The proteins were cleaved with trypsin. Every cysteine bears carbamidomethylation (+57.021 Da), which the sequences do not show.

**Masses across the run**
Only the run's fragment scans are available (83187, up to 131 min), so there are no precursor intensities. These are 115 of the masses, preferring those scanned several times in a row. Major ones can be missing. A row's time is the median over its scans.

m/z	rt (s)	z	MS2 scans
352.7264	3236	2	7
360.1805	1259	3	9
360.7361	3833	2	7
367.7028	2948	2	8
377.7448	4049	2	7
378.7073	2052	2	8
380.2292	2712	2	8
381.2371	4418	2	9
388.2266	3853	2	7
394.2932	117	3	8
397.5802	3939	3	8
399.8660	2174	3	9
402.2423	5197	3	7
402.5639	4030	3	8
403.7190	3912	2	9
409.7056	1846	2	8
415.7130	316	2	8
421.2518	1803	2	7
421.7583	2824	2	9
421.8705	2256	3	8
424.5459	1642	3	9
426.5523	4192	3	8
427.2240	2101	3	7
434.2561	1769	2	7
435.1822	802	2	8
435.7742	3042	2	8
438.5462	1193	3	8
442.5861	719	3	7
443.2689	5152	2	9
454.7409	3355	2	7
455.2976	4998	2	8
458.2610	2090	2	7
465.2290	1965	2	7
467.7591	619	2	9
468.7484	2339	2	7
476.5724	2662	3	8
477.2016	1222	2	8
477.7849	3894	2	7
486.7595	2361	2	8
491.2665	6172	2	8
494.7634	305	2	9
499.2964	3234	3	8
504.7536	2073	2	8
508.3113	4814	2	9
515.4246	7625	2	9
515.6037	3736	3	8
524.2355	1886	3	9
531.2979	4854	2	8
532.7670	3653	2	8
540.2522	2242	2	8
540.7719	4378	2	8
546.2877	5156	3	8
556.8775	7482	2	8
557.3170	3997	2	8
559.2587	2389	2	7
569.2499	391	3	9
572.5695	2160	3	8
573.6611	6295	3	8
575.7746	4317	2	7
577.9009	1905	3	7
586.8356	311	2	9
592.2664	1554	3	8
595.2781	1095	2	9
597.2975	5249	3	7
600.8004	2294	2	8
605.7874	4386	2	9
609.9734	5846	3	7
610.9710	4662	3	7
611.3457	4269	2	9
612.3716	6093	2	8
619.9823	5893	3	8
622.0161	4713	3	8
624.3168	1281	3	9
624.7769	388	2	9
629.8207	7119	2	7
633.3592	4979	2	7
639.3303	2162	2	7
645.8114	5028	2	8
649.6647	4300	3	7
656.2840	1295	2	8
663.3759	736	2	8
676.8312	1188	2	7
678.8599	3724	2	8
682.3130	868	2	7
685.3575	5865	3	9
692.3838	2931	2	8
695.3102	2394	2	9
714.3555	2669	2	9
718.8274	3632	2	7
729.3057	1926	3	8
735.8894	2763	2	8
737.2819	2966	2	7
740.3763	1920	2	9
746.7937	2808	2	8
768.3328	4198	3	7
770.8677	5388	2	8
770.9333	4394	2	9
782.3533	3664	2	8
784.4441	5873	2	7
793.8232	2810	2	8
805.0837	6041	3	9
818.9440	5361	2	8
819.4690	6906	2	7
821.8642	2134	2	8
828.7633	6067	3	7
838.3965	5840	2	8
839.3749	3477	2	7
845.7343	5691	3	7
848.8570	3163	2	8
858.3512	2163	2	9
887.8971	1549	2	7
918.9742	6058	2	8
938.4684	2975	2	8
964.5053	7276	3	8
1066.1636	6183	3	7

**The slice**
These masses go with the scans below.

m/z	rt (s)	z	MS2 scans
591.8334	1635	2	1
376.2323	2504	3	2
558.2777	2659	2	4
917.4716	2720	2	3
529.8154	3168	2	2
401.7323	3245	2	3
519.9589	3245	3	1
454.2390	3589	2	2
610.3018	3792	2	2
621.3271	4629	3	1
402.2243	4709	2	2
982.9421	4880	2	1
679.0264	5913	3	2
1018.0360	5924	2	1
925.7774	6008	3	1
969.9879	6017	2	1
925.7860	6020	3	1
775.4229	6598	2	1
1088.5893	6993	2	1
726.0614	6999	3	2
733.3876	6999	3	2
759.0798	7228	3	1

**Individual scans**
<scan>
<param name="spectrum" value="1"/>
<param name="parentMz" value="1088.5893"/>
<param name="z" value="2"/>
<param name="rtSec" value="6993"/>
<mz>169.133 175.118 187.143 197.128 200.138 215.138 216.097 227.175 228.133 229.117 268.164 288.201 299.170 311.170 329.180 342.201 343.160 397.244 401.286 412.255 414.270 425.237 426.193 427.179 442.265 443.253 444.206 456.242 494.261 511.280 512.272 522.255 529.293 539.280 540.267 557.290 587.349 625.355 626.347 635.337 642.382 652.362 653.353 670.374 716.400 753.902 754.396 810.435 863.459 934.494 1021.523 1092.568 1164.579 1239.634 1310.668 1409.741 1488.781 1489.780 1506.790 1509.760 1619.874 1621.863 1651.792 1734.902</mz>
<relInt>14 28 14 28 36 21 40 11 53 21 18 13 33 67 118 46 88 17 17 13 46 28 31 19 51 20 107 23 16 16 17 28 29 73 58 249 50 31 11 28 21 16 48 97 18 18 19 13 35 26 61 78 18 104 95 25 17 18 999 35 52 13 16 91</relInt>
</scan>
Matched peaks: 175.118 y1 +R; 288.201 y2 +I; 401.286 y3 +I; 587.349 y5 +GE; 863.459 y7 +FE; 934.494 y8 +A; 1021.523 y9 +S; 1092.568 y10 +A; 1239.634 y11 +F; 1310.668 y12 +A; 1409.741 y13 +V; 1506.790 y14 +P; 753.902 y14(2+); 1619.874 y15 +I; 810.435 y15(2+); 1734.902 y16 +D; 215.138 b2 +IT; 329.180 b3 +N; 442.265 b4 +I; 557.290 b5 +D; 670.374 b6 +I; 1488.781 y14-H2O; 197.128 b2-H2O; 311.170 b3-H2O; 425.237 b4-NH3; 539.280 b5-H2O; 540.267 b5-NH3; 652.362 b6-H2O; 653.353 b6-NH3; 187.143 a2; 414.270 a4; 529.293 a5; 642.382 a6; 200.138 internal NI-CO; 216.097 internal TN; 227.175 internal II; 228.133 internal NI; 229.117 internal ID; 268.164 internal PVA; 342.201 internal IDI; 343.160 internal NID; 444.206 internal TNID; 456.242 internal NIDI; 1489.780 y14-H2O iso1
Suggested sequence: ITNIDIPVAFASAFEGEIIR
Probability: 99%
Next best: none close

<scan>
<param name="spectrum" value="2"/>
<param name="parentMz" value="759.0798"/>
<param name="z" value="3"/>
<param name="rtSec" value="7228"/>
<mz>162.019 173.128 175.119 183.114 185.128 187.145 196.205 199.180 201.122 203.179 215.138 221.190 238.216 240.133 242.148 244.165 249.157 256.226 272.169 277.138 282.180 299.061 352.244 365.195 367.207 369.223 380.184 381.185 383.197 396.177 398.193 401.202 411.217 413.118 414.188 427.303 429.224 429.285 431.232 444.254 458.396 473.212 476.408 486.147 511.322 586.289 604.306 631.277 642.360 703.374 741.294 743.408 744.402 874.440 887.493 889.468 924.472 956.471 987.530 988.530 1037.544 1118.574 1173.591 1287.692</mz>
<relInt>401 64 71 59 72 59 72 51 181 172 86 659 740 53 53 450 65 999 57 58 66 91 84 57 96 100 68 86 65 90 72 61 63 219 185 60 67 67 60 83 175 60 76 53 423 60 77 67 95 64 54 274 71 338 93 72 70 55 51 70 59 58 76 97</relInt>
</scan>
Matched peaks: 244.165 y2 +PK; 511.322 y5 +PGL; 642.360 y6 +M; 743.408 y7 +T; 874.440 y8 +M; 987.530 y9 +I; 1173.591 y11 +GE; 1037.544 y21(2+); 201.122 b2 +IS; 604.306 b7; 887.493 b10 +IVA; 1287.692 b14; 183.114 b2-H2O; 586.289 b7-H2O; 173.128 a2; 401.202 internal LTGE; 988.530 y9 iso1
Suggested sequence: ISAGAGFIVALTGEIMTMPGLPK via the M+1 peak
Probability: 90%
Next best: none close

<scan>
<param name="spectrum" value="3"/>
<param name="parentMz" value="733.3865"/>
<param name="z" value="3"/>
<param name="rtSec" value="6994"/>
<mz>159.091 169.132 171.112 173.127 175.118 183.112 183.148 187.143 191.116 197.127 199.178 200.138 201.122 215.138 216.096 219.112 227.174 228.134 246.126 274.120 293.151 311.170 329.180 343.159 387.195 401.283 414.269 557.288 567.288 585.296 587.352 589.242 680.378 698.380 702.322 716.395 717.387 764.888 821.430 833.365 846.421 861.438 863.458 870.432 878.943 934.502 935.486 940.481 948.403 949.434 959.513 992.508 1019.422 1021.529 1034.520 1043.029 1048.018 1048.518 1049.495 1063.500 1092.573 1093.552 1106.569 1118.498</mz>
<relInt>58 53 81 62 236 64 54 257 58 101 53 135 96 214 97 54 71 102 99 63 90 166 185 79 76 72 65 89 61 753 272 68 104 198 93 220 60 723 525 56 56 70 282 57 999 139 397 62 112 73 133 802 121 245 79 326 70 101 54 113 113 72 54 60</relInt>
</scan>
Matched peaks: -
Suggested sequence: unidentified

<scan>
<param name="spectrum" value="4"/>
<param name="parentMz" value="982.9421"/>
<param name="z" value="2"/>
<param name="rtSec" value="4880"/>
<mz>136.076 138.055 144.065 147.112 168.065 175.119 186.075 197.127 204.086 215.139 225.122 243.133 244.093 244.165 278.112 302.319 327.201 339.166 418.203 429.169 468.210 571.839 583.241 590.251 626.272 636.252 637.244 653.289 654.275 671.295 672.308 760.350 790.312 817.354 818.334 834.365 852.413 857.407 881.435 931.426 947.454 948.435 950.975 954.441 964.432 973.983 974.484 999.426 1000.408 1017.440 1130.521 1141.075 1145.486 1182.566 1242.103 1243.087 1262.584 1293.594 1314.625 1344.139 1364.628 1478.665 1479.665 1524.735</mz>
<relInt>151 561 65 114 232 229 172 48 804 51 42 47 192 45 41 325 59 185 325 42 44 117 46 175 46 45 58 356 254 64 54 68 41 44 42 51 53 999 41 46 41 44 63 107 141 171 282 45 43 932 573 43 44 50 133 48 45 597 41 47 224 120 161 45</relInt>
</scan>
Matched peaks: 175.119 y1 +R; 418.203 y4 +AGD; 590.251 y6 +GD; 760.350 y8 +GL; 857.407 y9 +P; 1017.440 y10 +C; 1130.521 y11 +I; 1293.594 y12 +Y; 1364.628 y13 +A; 1478.665 y14 +N; 243.133 b2 +EL; 671.295 b6; 834.365 b7 +Y; 947.454 b8 +I; 999.426 y10-H2O; 1000.408 y10-NH3; 225.122 b2-H2O; 339.166 b3-H2O; 468.210 b4-H2O; 583.241 b5-NH3; 653.289 b6-H2O; 654.275 b6-NH3; 215.139 a2; 244.093 internal NE; 429.169 internal NENA; 136.076 immonium Y; 1479.665 y14 iso1
Suggested sequence: ELNENAYICPGLGDAGDR via the M+1 peak
Probability: 99%
Next best: none close

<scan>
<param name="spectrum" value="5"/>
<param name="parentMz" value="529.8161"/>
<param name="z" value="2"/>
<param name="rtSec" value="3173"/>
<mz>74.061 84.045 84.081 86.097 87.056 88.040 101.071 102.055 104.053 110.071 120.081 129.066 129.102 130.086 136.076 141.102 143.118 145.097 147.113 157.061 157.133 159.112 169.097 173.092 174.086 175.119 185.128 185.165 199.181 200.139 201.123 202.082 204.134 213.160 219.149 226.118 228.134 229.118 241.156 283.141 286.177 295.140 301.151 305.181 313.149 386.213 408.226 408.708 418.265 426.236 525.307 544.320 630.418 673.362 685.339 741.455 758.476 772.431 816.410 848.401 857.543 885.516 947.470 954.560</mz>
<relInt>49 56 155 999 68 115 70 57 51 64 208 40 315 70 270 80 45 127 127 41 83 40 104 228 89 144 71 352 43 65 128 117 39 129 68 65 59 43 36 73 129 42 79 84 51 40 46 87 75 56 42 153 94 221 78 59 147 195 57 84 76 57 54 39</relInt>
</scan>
Matched peaks: 147.113 y1 +K; 305.181 y3 +GT; 418.265 y4 +I; 630.418 y6 +VI; 758.476 y7 +Q; 857.543 y8 +V; 202.082 b2 +NS; 301.151 b3 +V; 129.102 y1-H2O; 130.086 y1-NH3; 741.455 y7-NH3; 283.141 b3-H2O; 87.056 a1; 174.086 a2; 74.061 immonium T; 84.045 immonium Q-NH3; 84.081 immonium K-NH3; 86.097 immonium L/I; 101.071 immonium Q
Suggested sequence: NSVQVIIGTK
Probability: 99%
Next best: none close

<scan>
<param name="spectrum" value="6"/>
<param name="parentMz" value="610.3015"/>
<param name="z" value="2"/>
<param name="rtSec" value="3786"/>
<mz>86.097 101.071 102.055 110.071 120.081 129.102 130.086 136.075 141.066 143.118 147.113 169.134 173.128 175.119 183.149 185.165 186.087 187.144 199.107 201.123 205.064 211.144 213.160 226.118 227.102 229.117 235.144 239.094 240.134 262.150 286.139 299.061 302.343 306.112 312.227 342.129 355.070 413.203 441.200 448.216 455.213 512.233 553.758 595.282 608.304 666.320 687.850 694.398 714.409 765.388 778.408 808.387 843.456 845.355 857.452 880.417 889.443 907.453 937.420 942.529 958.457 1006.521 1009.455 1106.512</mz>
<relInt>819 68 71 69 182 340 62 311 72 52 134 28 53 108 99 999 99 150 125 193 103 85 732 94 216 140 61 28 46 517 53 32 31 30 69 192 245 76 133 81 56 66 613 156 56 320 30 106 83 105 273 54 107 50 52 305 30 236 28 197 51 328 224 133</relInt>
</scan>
Matched peaks: 175.119 y1 +R; 262.150 y2 +S; 448.216 y4 +AD; 595.282 y5 +F; 666.320 y6 +A; 765.388 y7 +V; 880.417 y8 +D; 1009.455 y9 +E; 1106.512 y10 +P; 553.758 y10(2+); 211.144 b2 +IP; 455.213 b4 +ED; 958.457 b9; 183.149 a2; 286.139 internal DVA; 342.129 internal PED; 441.200 internal PEDV; 512.233 internal PEDVA; 86.097 immonium L/I; 102.055 immonium E; 120.081 immonium F
Suggested sequence: IPEDVAFADSR
Probability: 99%
Next best: none close

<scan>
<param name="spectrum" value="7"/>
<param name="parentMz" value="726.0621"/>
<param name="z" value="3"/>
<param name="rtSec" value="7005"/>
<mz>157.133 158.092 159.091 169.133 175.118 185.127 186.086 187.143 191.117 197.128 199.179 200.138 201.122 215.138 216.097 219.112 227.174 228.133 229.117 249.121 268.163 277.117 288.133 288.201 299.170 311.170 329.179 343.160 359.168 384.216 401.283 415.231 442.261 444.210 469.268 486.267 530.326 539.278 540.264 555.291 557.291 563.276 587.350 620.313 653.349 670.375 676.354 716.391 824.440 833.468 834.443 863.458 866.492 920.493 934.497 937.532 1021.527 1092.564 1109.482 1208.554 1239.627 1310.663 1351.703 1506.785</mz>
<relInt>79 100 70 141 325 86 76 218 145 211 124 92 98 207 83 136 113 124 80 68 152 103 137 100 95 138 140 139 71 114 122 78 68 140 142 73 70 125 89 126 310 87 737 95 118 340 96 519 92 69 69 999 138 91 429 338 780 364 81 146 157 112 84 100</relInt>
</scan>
Same neutral mass as scan 1, in a different charge state and at about the same time. Recurring here: that scan's y5, y7, y8, y9, y10, y11, y12 and y14.
Matched peaks: 175.118 y1 +R; 288.201 y2 +I; 401.283 y3 +I; 530.326 y4 +E; 587.350 y5 +G; 716.391 y6 +E; 863.458 y7 +F; 934.497 y8 +A; 1021.527 y9 +S; 1092.564 y10 +A; 1239.627 y11 +F; 620.313 y11(2+); 1310.663 y12 +A; 1506.785 y14 +PV; 215.138 b2 +IT; 329.179 b3 +N; 442.261 b4 +I; 557.291 b5 +D; 670.375 b6 +I; 866.492 b8 +PV; 937.532 b9 +A; 158.092 y1-NH3; 197.128 b2-H2O; 311.170 b3-H2O; 539.278 b5-H2O; 540.264 b5-NH3; 653.349 b6-NH3; 920.493 b9-NH3; 187.143 a2; 191.117 internal AF-CO; 199.179 internal II-CO; 200.138 internal NI-CO; 201.122 internal ID-CO; 216.097 internal TN; 219.112 internal AF; 227.174 internal II; 228.133 internal NI; 229.117 internal ID; 249.121 internal FE-CO; 268.163 internal PVA; 277.117 internal FE; 343.160 internal NID; 415.231 internal PVAF; 444.210 internal TNID; 486.267 internal PVAFA
Suggested sequence: ITNIDIPVAFASAFEGEIIR
Probability: 99%
Next best: none close

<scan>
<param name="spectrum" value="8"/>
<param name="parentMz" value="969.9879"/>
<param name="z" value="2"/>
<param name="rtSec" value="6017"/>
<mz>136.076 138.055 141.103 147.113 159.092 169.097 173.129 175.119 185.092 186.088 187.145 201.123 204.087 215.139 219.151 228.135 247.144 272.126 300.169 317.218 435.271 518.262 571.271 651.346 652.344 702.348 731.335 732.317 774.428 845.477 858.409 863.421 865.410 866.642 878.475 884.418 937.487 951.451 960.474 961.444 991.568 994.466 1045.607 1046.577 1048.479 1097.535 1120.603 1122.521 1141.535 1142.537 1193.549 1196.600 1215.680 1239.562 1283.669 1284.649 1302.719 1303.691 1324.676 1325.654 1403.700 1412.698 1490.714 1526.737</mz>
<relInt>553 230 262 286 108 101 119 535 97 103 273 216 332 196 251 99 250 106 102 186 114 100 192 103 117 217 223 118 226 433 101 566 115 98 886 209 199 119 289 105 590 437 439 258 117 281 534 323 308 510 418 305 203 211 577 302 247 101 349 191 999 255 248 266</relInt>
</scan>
Matched peaks: 175.119 y1 +R; 435.271 y3 +FI; 651.346 y5 +SE; 863.421 y7 +PD; 994.466 y8 +M; 1122.521 y9 +Q; 1193.549 y10 +A; 1403.700 y12 +PI; 702.348 y12(2+); 1490.714 y13 +S; 247.144 b2 +FV; 518.262 b5-H2O; 219.151 a2
Suggested sequence: FVTTSPIAQMPDSEFIR
Probability: 99%
Next best: none close

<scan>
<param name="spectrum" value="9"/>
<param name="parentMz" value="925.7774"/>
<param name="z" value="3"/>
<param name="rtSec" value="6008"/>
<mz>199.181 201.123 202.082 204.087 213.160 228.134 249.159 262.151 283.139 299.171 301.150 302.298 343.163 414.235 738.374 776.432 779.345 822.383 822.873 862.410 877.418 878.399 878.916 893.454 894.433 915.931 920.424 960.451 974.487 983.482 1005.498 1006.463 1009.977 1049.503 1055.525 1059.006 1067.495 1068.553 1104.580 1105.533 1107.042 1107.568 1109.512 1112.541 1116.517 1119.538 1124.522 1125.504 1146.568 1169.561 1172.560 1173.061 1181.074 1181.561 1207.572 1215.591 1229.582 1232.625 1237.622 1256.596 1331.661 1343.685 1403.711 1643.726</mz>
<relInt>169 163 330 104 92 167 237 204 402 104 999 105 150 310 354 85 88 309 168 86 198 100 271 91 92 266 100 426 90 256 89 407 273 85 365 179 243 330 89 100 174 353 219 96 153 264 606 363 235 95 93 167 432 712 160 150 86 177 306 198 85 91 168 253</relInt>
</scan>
Matched peaks: 262.151 y2 +SR; 877.418 y7; 1006.463 y8 +E; 1119.538 y9 +I; 1256.596 y10 +H; 1643.726 y14; 822.383 y14(2+); 878.916 y15(2+) +L; 960.451 y16(2+) +Y; 1009.977 y17(2+) +V; 1067.495 y18(2+) +D; 1124.522 y19(2+) +N; 1181.074 y20(2+) +L; 202.082 b2 +NS; 301.150 b3 +V; 414.235 b4 +I; 1172.560 y20-NH3(2+); 283.139 b3-H2O; 738.374 b7-H2O; 213.160 internal VI; 228.134 internal LN; 343.163 internal LND; 1173.061 y20-NH3(2+) iso1
Suggested sequence: NSVILNDVYLGDNTHIENCIVESR via the M+1 peak
Probability: 80%
Next best: NSVILN[Deamidated]DVYLGDNTHIENCIVESR (prob. 5%)
Either deamidation, or the instrument picked a heavier isotope.

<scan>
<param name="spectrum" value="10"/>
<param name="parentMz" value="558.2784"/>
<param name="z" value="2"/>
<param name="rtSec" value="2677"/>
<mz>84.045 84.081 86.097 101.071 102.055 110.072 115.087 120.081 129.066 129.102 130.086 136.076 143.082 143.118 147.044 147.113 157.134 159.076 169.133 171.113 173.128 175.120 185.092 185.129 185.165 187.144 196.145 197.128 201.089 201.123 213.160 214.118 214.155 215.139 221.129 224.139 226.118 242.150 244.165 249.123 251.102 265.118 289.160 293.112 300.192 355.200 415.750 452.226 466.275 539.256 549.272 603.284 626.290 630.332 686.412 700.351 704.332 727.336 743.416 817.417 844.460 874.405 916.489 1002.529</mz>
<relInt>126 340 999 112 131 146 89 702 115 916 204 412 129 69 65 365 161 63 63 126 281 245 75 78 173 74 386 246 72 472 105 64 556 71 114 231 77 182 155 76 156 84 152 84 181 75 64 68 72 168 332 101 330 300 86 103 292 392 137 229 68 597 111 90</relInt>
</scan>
Matched peaks: 175.120 y1 +R; 289.160 y2 +N; 452.226 y3 +Y; 539.256 y4 +S; 626.290 y5 +S; 727.336 y6 +T; 874.405 y7 +F; 242.150 b2 +QI; 224.139 b2-H2O; 101.071 a1; 214.155 a2; 549.272 p-H2O(2+); 221.129 internal FT-CO; 249.123 internal FT; 251.102 internal SY; 84.045 immonium Q-NH3; 86.097 immonium L/I; 120.081 immonium F; 136.076 immonium Y
Suggested sequence: QIFTSSYNR
Probability: 99%
Next best: none close

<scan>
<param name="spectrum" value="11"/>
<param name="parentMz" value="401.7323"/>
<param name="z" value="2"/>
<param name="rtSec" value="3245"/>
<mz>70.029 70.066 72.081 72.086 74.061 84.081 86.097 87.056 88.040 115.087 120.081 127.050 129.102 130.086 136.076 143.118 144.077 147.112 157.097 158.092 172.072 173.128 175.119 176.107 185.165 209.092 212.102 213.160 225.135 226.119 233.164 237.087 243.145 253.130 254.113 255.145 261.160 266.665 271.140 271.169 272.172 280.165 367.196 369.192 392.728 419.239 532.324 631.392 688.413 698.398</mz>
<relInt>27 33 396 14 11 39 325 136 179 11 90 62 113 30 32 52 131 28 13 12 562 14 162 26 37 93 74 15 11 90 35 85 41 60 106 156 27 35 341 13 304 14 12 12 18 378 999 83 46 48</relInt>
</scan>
Matched peaks: 175.119 y1 +R; 272.172 y2 +P; 419.239 y3 +F; 532.324 y4 +L; 266.665 y4(2+); 631.392 y5 +V; 688.413 y6 +G; 172.072 b2 +NG; 271.140 b3 +V; 158.092 y1-NH3; 255.145 y2-NH3; 253.130 b3-H2O; 254.113 b3-NH3; 367.196 b4-NH3; 87.056 a1; 144.077 a2; 243.145 a3; 392.728 p-H2O(2+); 129.102 internal GV-CO; 157.097 internal GV; 185.165 internal VL-CO; 213.160 internal VL; 233.164 internal LF-CO; 261.160 internal LF; 70.066 immonium P; 72.081 immonium V; 86.097 immonium L/I; 120.081 immonium F
Suggested sequence: NGVLFPR
Probability: 99%
Next best: none close

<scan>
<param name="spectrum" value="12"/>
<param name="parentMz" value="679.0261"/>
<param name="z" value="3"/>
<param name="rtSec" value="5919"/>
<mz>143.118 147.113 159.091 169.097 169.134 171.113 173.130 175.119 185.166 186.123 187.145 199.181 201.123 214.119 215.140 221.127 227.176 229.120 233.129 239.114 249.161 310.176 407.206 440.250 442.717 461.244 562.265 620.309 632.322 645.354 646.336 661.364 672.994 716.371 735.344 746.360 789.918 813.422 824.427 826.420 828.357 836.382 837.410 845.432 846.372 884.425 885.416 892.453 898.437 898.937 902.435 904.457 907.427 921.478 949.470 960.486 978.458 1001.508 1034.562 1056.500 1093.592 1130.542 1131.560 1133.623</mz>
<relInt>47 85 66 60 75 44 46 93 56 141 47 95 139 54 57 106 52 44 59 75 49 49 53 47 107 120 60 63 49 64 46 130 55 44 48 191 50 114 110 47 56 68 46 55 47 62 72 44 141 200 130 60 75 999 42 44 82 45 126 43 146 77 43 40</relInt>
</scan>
Matched peaks: 175.119 y1 +R; 661.364 y6; 824.427 y7 +Y; 921.478 y8 +P; 461.244 y8(2+); 1034.562 y9 +L; 1133.623 y10 +V; 214.119 b2 +NV; 562.265 b5 +QGY; 902.435 b9; 1001.508 b10 +V; 904.457 y8-NH3; 884.425 b9-H2O; 885.416 b9-NH3; 186.123 a2; 440.250 internal PATAV
Suggested sequence: NVQGYPATAVLPYSQALSR
Probability: 90%
Next best: none close

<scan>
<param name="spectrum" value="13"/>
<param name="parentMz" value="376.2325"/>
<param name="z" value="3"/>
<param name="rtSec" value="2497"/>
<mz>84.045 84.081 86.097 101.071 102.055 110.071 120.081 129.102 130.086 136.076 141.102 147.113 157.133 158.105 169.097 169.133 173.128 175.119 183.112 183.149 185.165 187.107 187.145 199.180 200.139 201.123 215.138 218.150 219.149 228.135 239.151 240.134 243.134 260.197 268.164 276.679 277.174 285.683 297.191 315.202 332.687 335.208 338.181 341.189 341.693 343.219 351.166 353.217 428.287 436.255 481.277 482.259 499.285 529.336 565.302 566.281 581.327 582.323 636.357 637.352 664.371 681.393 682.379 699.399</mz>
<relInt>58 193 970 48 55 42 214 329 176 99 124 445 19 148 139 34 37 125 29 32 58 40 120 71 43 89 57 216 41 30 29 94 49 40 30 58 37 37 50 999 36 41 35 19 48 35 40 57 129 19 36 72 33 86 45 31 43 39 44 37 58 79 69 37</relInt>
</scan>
Matched peaks: 147.113 y1 +K; 218.150 y2 +A; 315.202 y3 +P; 158.105 y3(2+); 428.287 y4 +I; 529.336 y5 +T; 499.285 b4; 699.399 b6 +VT; 129.102 y1-H2O; 130.086 y1-NH3; 200.139 y2-H2O; 201.123 y2-NH3; 297.191 y3-H2O; 239.151 b2-H2O; 240.134 b2-NH3; 120.081 b2-H2O(2+); 353.217 b3-NH3; 481.277 b4-H2O; 482.259 b4-NH3; 581.327 b5-NH3; 681.393 b6-H2O; 682.379 b6-NH3; 341.693 b6-NH3(2+); 101.071 a1; 141.102 internal PA-CO; 169.097 internal PA; 187.145 internal TI-CO; 215.138 internal TI; 243.134 internal IE; 84.045 immonium E-H2O; 84.081 immonium K-NH3; 86.097 immonium L/I; 102.055 immonium E
Suggested sequence: QKIEVTIPAK
Probability: 99%
Next best: none close

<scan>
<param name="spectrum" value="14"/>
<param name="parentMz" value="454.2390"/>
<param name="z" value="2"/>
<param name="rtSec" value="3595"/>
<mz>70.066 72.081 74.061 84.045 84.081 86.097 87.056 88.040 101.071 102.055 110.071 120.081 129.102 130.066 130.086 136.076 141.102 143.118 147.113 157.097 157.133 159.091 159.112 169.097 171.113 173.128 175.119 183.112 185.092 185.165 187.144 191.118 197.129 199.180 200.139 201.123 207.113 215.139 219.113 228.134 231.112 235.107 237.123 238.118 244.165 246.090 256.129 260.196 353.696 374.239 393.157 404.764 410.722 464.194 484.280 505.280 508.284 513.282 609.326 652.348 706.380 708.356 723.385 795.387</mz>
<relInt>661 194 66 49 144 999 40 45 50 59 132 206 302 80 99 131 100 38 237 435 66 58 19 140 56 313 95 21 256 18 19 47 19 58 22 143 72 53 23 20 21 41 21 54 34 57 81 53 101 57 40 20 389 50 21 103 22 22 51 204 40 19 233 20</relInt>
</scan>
Matched peaks: 147.113 y1 +K; 260.196 y2 +I; 374.239 y3 +N; 505.280 y4 +M; 652.348 y5 +F; 723.385 y6 +A; 410.722 y7(2+) +P; 185.092 b2 +SP; 256.129 b3 +A; 129.102 y1-H2O; 130.086 y1-NH3; 238.118 b3-H2O; 157.097 a2; 228.134 a3; 141.102 internal PA-CO; 169.097 internal PA; 191.118 internal AF-CO; 219.113 internal AF; 246.090 internal MN; 393.157 internal FMN; 464.194 internal AFMN; 70.066 immonium P; 84.081 immonium K-NH3; 86.097 immonium L/I; 87.056 immonium N; 120.081 immonium F
Suggested sequence: SPAFMNIK
Probability: 99%
Next best: none close

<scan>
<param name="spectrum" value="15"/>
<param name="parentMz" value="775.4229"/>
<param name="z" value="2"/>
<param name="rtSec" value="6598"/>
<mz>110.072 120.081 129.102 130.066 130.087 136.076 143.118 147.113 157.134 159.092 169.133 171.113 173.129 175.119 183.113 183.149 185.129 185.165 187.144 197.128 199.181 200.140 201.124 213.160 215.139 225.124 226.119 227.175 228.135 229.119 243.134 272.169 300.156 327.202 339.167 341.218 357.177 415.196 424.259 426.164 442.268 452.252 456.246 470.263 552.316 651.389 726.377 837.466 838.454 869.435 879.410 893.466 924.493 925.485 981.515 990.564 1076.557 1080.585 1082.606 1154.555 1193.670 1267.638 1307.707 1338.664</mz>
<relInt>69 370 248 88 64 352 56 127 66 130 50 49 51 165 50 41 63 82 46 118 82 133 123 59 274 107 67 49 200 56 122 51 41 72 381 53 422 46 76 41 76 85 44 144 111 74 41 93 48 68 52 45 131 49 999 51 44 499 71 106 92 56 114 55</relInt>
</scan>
Matched peaks: 175.119 y1 +R; 552.316 y4 +YTL; 651.389 y5 +V; 837.466 y6 +W; 924.493 y7 +S; 981.515 y8 +G; 1080.585 y9 +V; 1193.670 y10 +L; 1307.707 y11 +N; 243.134 b2 +EI; 357.177 b3 +N; 470.263 b4 +L; 225.124 b2-H2O; 339.167 b3-H2O; 452.252 b4-H2O; 215.139 a2; 442.268 a4; 185.165 internal LV-CO; 200.140 internal IN-CO; 213.160 internal LV; 228.135 internal IN; 327.202 internal NLV; 341.218 internal INL; 136.076 immonium Y; 159.092 immonium W
Suggested sequence: EINLVGSWVYTLR
Probability: 99%
Next best: none close

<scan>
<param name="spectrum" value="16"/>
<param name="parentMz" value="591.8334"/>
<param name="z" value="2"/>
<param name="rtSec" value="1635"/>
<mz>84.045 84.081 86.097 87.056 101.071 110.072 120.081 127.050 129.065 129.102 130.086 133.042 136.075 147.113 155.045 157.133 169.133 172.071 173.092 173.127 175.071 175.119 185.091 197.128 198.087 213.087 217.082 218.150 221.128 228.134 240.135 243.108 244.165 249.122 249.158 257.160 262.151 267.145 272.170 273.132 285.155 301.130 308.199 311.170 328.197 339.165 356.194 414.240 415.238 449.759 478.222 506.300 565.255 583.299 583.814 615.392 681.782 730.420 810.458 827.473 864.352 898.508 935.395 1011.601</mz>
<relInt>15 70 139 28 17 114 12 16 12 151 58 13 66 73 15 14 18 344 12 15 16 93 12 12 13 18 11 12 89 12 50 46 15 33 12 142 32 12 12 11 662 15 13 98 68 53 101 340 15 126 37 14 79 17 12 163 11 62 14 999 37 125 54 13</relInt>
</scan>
Matched peaks: 175.119 y1 +R; 615.392 y6; 308.199 y6(2+); 730.420 y7 +D; 827.473 y8 +P; 414.240 y8(2+); 898.508 y9 +A; 449.759 y9(2+); 1011.601 y10 +L; 506.300 y10(2+); 172.071 b2 +GN; 285.155 b3 +L; 356.194 b4 +A; 155.045 b2-NH3; 267.145 b3-H2O; 339.165 b4-NH3; 257.160 a3; 328.197 a4; 185.091 internal PD-CO; 213.087 internal PD; 228.134 internal NL; 84.081 immonium K-NH3; 86.097 immonium L/I; 87.056 immonium N
Suggested sequence: GNLAPDGGVVKR
Probability: 65%
Next best: GNIAPDGGVVKR (prob. 35%)
Mass alone cannot separate the I and L versions.

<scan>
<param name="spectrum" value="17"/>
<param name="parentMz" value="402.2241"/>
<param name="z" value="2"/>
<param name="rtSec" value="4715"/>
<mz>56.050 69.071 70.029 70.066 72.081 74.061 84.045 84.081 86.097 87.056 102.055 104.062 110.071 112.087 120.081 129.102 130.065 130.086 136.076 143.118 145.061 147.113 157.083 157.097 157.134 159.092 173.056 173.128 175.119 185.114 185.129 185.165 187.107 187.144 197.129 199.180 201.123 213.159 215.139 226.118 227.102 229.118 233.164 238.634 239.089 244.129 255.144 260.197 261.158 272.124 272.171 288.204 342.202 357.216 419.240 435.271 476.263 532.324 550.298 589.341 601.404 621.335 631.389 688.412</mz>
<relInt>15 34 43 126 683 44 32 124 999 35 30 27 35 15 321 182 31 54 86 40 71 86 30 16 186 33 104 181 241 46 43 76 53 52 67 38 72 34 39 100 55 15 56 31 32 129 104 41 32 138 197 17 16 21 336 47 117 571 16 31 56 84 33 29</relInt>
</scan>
Against scan 11, this peptide measures about 0.98 Da heavier. Recurring here: scan 11's y1, y2, y3, y4, y5 and y6. Shifted by that mass: scan 11's b2 to 173.056, b3 to 272.124.
Matched peaks: 175.119 y1 +R; 272.171 y2 +P; 419.240 y3 +F; 532.324 y4 +L; 631.389 y5 +V; 688.412 y6 +G; 173.056 b2 +N[Deamidated]G; 272.124 b3 +V; 255.144 y2-NH3; 145.061 a2; 244.129 a3; 129.102 internal GV-CO; 157.097 internal GV; 185.165 internal VL-CO; 213.159 internal VL; 233.164 internal LF-CO; 261.158 internal LF; 70.066 immonium P; 72.081 immonium V; 86.097 immonium L/I; 112.087 immonium R-NH3; 120.081 immonium F
Suggested sequence: N[Deamidated]GVLFPR
Probability: 95%
Next best: none close

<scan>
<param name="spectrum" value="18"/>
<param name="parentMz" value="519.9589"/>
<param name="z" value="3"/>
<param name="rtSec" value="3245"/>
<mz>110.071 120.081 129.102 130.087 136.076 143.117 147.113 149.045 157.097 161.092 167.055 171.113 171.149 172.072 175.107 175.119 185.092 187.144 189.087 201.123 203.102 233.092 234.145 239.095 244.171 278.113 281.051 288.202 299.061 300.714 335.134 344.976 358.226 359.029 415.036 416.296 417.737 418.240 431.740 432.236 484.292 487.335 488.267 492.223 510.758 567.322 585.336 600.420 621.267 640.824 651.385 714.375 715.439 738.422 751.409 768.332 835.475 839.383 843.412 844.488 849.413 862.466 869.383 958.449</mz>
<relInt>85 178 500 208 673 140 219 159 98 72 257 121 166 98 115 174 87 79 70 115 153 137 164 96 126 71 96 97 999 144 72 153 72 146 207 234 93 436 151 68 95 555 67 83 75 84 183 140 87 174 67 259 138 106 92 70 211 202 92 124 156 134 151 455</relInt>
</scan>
Matched peaks: -
Suggested sequence: unassigned

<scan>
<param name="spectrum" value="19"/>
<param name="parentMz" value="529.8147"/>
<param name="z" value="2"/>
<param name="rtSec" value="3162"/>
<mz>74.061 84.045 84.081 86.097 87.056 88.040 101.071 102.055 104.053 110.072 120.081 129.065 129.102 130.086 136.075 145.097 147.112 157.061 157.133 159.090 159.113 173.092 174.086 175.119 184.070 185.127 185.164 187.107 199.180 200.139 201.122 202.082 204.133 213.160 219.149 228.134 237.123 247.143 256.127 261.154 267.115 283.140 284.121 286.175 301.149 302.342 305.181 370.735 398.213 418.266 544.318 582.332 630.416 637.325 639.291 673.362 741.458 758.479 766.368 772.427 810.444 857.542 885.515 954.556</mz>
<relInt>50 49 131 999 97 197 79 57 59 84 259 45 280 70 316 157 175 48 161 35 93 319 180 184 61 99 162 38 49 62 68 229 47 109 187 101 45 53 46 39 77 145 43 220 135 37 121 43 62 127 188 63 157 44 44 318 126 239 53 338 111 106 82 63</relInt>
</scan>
Same precursor as scan 5 and at about the same time. Shared peaks include that scan's b2, b3, y1, y3, y4, y6, y7 and y8.
Matched peaks: 147.112 y1 +K; 305.181 y3 +GT; 418.266 y4 +I; 630.416 y6 +VI; 758.479 y7 +Q; 857.542 y8 +V; 202.082 b2 +NS; 301.149 b3 +V; 129.102 y1-H2O; 130.086 y1-NH3; 370.735 y7-H2O(2+); 184.070 b2-H2O; 283.140 b3-H2O; 284.121 b3-NH3; 87.056 a1; 174.086 a2; 74.061 immonium T; 84.045 immonium Q-NH3; 84.081 immonium K-NH3; 86.097 immonium L/I; 101.071 immonium Q
Suggested sequence: NSVQVIIGTK
Probability: 99%
Next best: none close

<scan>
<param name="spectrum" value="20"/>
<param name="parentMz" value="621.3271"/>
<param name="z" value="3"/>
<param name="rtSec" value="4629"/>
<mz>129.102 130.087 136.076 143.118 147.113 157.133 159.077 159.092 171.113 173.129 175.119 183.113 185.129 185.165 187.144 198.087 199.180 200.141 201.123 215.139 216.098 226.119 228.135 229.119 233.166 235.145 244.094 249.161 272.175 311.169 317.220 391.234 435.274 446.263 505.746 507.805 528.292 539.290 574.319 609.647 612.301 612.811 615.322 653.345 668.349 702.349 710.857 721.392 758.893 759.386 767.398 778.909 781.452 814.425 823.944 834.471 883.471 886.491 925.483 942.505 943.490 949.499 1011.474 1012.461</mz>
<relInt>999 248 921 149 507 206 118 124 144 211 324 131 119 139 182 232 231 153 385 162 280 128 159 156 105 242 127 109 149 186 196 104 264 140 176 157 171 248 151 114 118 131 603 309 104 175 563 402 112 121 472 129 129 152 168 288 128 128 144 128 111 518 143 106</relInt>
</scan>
Matched peaks: 147.113 y1 +K; 317.220 y3 +GI; 446.263 y4 +E; 574.319 y5 +Q; 721.392 y6 +F; 834.471 y7 +L; 949.499 y8 +D; 653.345 y11(2+) +NNK; 710.857 y12(2+) +D; 767.398 y13(2+) +I; 823.944 y14(2+) +I; 216.098 b2 +QS; 129.102 y1-H2O; 130.087 y1-NH3; 702.349 y12-NH3(2+); 758.893 y13-NH3(2+); 198.087 b2-H2O; 311.169 b3-H2O; 1011.474 b9-NH3; 505.746 b9-H2O(2+); 615.322 p-H2O(3+); 143.118 internal GI-CO; 171.113 internal GI; 173.129 internal SI-CO; 183.113 internal SI-H2O; 201.123 internal SI; 229.119 internal ID
Suggested sequence: QSIIDNNKDLFQEGIK
Probability: 99%
Next best: none close

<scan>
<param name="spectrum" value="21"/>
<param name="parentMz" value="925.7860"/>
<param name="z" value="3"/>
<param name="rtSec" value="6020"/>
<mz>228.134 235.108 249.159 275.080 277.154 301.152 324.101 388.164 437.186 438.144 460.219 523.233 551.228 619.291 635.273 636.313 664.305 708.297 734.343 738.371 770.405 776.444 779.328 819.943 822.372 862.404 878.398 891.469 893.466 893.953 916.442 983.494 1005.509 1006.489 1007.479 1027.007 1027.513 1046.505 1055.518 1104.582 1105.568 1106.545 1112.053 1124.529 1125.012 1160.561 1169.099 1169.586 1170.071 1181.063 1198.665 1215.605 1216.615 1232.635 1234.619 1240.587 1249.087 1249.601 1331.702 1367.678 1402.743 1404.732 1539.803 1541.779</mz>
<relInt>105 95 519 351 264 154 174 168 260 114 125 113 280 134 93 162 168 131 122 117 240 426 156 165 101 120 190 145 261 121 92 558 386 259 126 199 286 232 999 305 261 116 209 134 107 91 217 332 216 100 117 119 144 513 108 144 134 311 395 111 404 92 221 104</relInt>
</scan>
Matched peaks: 822.372 y14(2+); 1124.529 y19(2+); 1181.063 y20(2+) +L; 301.152 b3 +NSV; 1006.489 b18(2+); 738.371 b7-H2O
Suggested sequence: NSVILNDVYLGDNTHIENCIVESR via the M+1 peak
Probability: 50%
Next best: none close

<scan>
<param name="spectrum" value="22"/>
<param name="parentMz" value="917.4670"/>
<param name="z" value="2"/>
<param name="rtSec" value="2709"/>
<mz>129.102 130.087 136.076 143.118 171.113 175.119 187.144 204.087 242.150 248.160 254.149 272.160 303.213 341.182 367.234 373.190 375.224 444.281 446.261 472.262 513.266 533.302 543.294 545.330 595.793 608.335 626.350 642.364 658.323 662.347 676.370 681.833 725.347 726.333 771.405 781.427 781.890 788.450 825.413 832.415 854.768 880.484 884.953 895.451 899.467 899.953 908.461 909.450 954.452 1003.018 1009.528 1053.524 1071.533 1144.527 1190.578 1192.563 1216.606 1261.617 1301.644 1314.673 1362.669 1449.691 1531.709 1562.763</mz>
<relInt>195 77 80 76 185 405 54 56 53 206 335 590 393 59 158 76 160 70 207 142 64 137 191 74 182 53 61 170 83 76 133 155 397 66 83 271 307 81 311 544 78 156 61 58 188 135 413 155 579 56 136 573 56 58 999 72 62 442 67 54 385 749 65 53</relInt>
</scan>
Matched peaks: 175.119 y1 +R; 303.213 y2 +K; 533.302 y4 +TE; 662.347 y5 +E; 825.413 y6 +Y; 954.452 y7 +E; 1053.524 y8 +V; 1190.578 y9 +H; 595.793 y9(2+); 1261.617 y10 +A; 1362.669 y11 +T; 681.833 y11(2+); 1449.691 y12 +S; 725.347 y12(2+); 1562.763 y13 +I; 781.890 y13(2+); 832.415 y14(2+) +T; 171.113 b2 +GI; 272.160 b3 +T; 781.427 b8; 880.484 b9 +V; 1009.528 b10 +E; 1301.644 b12 +YE; 1531.709 b14 +TE; 254.149 b3-H2O; 367.234 b4-H2O; 626.350 b7-H2O; 143.118 a2; 908.461 p-H2O(2+); 136.076 immonium Y
Suggested sequence: GITISTAHVEYETEKR
Probability: 99%
Next best: none close

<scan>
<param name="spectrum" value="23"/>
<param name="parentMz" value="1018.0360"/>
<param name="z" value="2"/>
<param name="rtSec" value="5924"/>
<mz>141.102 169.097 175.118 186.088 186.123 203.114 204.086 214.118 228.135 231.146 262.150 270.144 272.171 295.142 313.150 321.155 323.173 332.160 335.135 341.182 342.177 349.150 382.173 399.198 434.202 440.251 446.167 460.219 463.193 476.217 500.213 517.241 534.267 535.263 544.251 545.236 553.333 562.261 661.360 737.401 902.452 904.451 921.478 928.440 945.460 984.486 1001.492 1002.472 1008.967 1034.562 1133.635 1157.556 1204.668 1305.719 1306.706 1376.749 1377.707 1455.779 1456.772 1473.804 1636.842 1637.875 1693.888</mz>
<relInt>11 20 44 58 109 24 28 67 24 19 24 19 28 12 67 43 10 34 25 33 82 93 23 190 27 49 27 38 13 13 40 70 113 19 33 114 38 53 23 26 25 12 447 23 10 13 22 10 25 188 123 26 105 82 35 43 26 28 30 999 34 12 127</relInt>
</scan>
Same neutral mass as scan 12, in a different charge state and at about the same time. Recurring here: that scan's b2, b5, y1, y6, y8, y9 and y10.
Matched peaks: 175.118 y1 +R; 262.150 y2 +S; 661.360 y6; 921.478 y8 +PY; 1034.562 y9 +L; 1133.635 y10 +V; 1204.668 y11 +A; 1305.719 y12 +T; 1376.749 y13 +A; 1473.804 y14 +P; 737.401 y14(2+); 1693.888 y16 +GY; 214.118 b2 +NV; 342.177 b3 +Q; 399.198 b4 +G; 562.261 b5 +Y; 904.451 y8-NH3; 1456.772 y14-NH3; 382.173 b4-NH3; 544.251 b5-H2O; 545.236 b5-NH3; 984.486 b10-NH3; 186.123 a2; 534.267 a5; 141.102 internal PA-CO; 169.097 internal PA; 186.088 internal QG; 228.135 internal VQ; 270.144 internal PAT; 332.160 internal YPA; 341.182 internal PATA; 349.150 internal QGY; 440.251 internal PATAV; 476.217 internal PYSQ; 553.333 internal PATAVL
Suggested sequence: NVQGYPATAVLPYSQALSR
Probability: 99%
Next best: none close

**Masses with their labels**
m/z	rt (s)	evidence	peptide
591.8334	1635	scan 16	GNLAPDGGVVKR (I or L uncertain)
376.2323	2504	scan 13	QKIEVTIPAK
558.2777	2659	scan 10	QIFTSSYNR
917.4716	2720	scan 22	GITISTAHVEYETEKR
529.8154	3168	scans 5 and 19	NSVQVIIGTK
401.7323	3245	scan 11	NGVLFPR
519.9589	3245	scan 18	unknown
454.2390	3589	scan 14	SPAFMNIK
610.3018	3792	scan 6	IPEDVAFADSR
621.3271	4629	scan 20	QSIIDNNKDLFQEGIK
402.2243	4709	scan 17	N[Deamidated]GVLFPR
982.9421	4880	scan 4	ELNENAYICPGLGDAGDR via the M+1 peak
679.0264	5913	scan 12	NVQGYPATAVLPYSQALSR
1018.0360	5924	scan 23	NVQGYPATAVLPYSQALSR
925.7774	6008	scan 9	NSVILNDVYLGDNTHIENCIVESR via the M+1 peak (uncertain)
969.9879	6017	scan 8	FVTTSPIAQMPDSEFIR
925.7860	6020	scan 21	NSVILNDVYLGDNTHIENCIVESR via the M+1 peak (uncertain)
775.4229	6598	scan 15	EINLVGSWVYTLR
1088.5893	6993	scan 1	ITNIDIPVAFASAFEGEIIR
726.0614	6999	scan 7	ITNIDIPVAFASAFEGEIIR
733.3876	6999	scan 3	unknown
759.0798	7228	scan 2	ISAGAGFIVALTGEIMTMPGLPK via the M+1 peak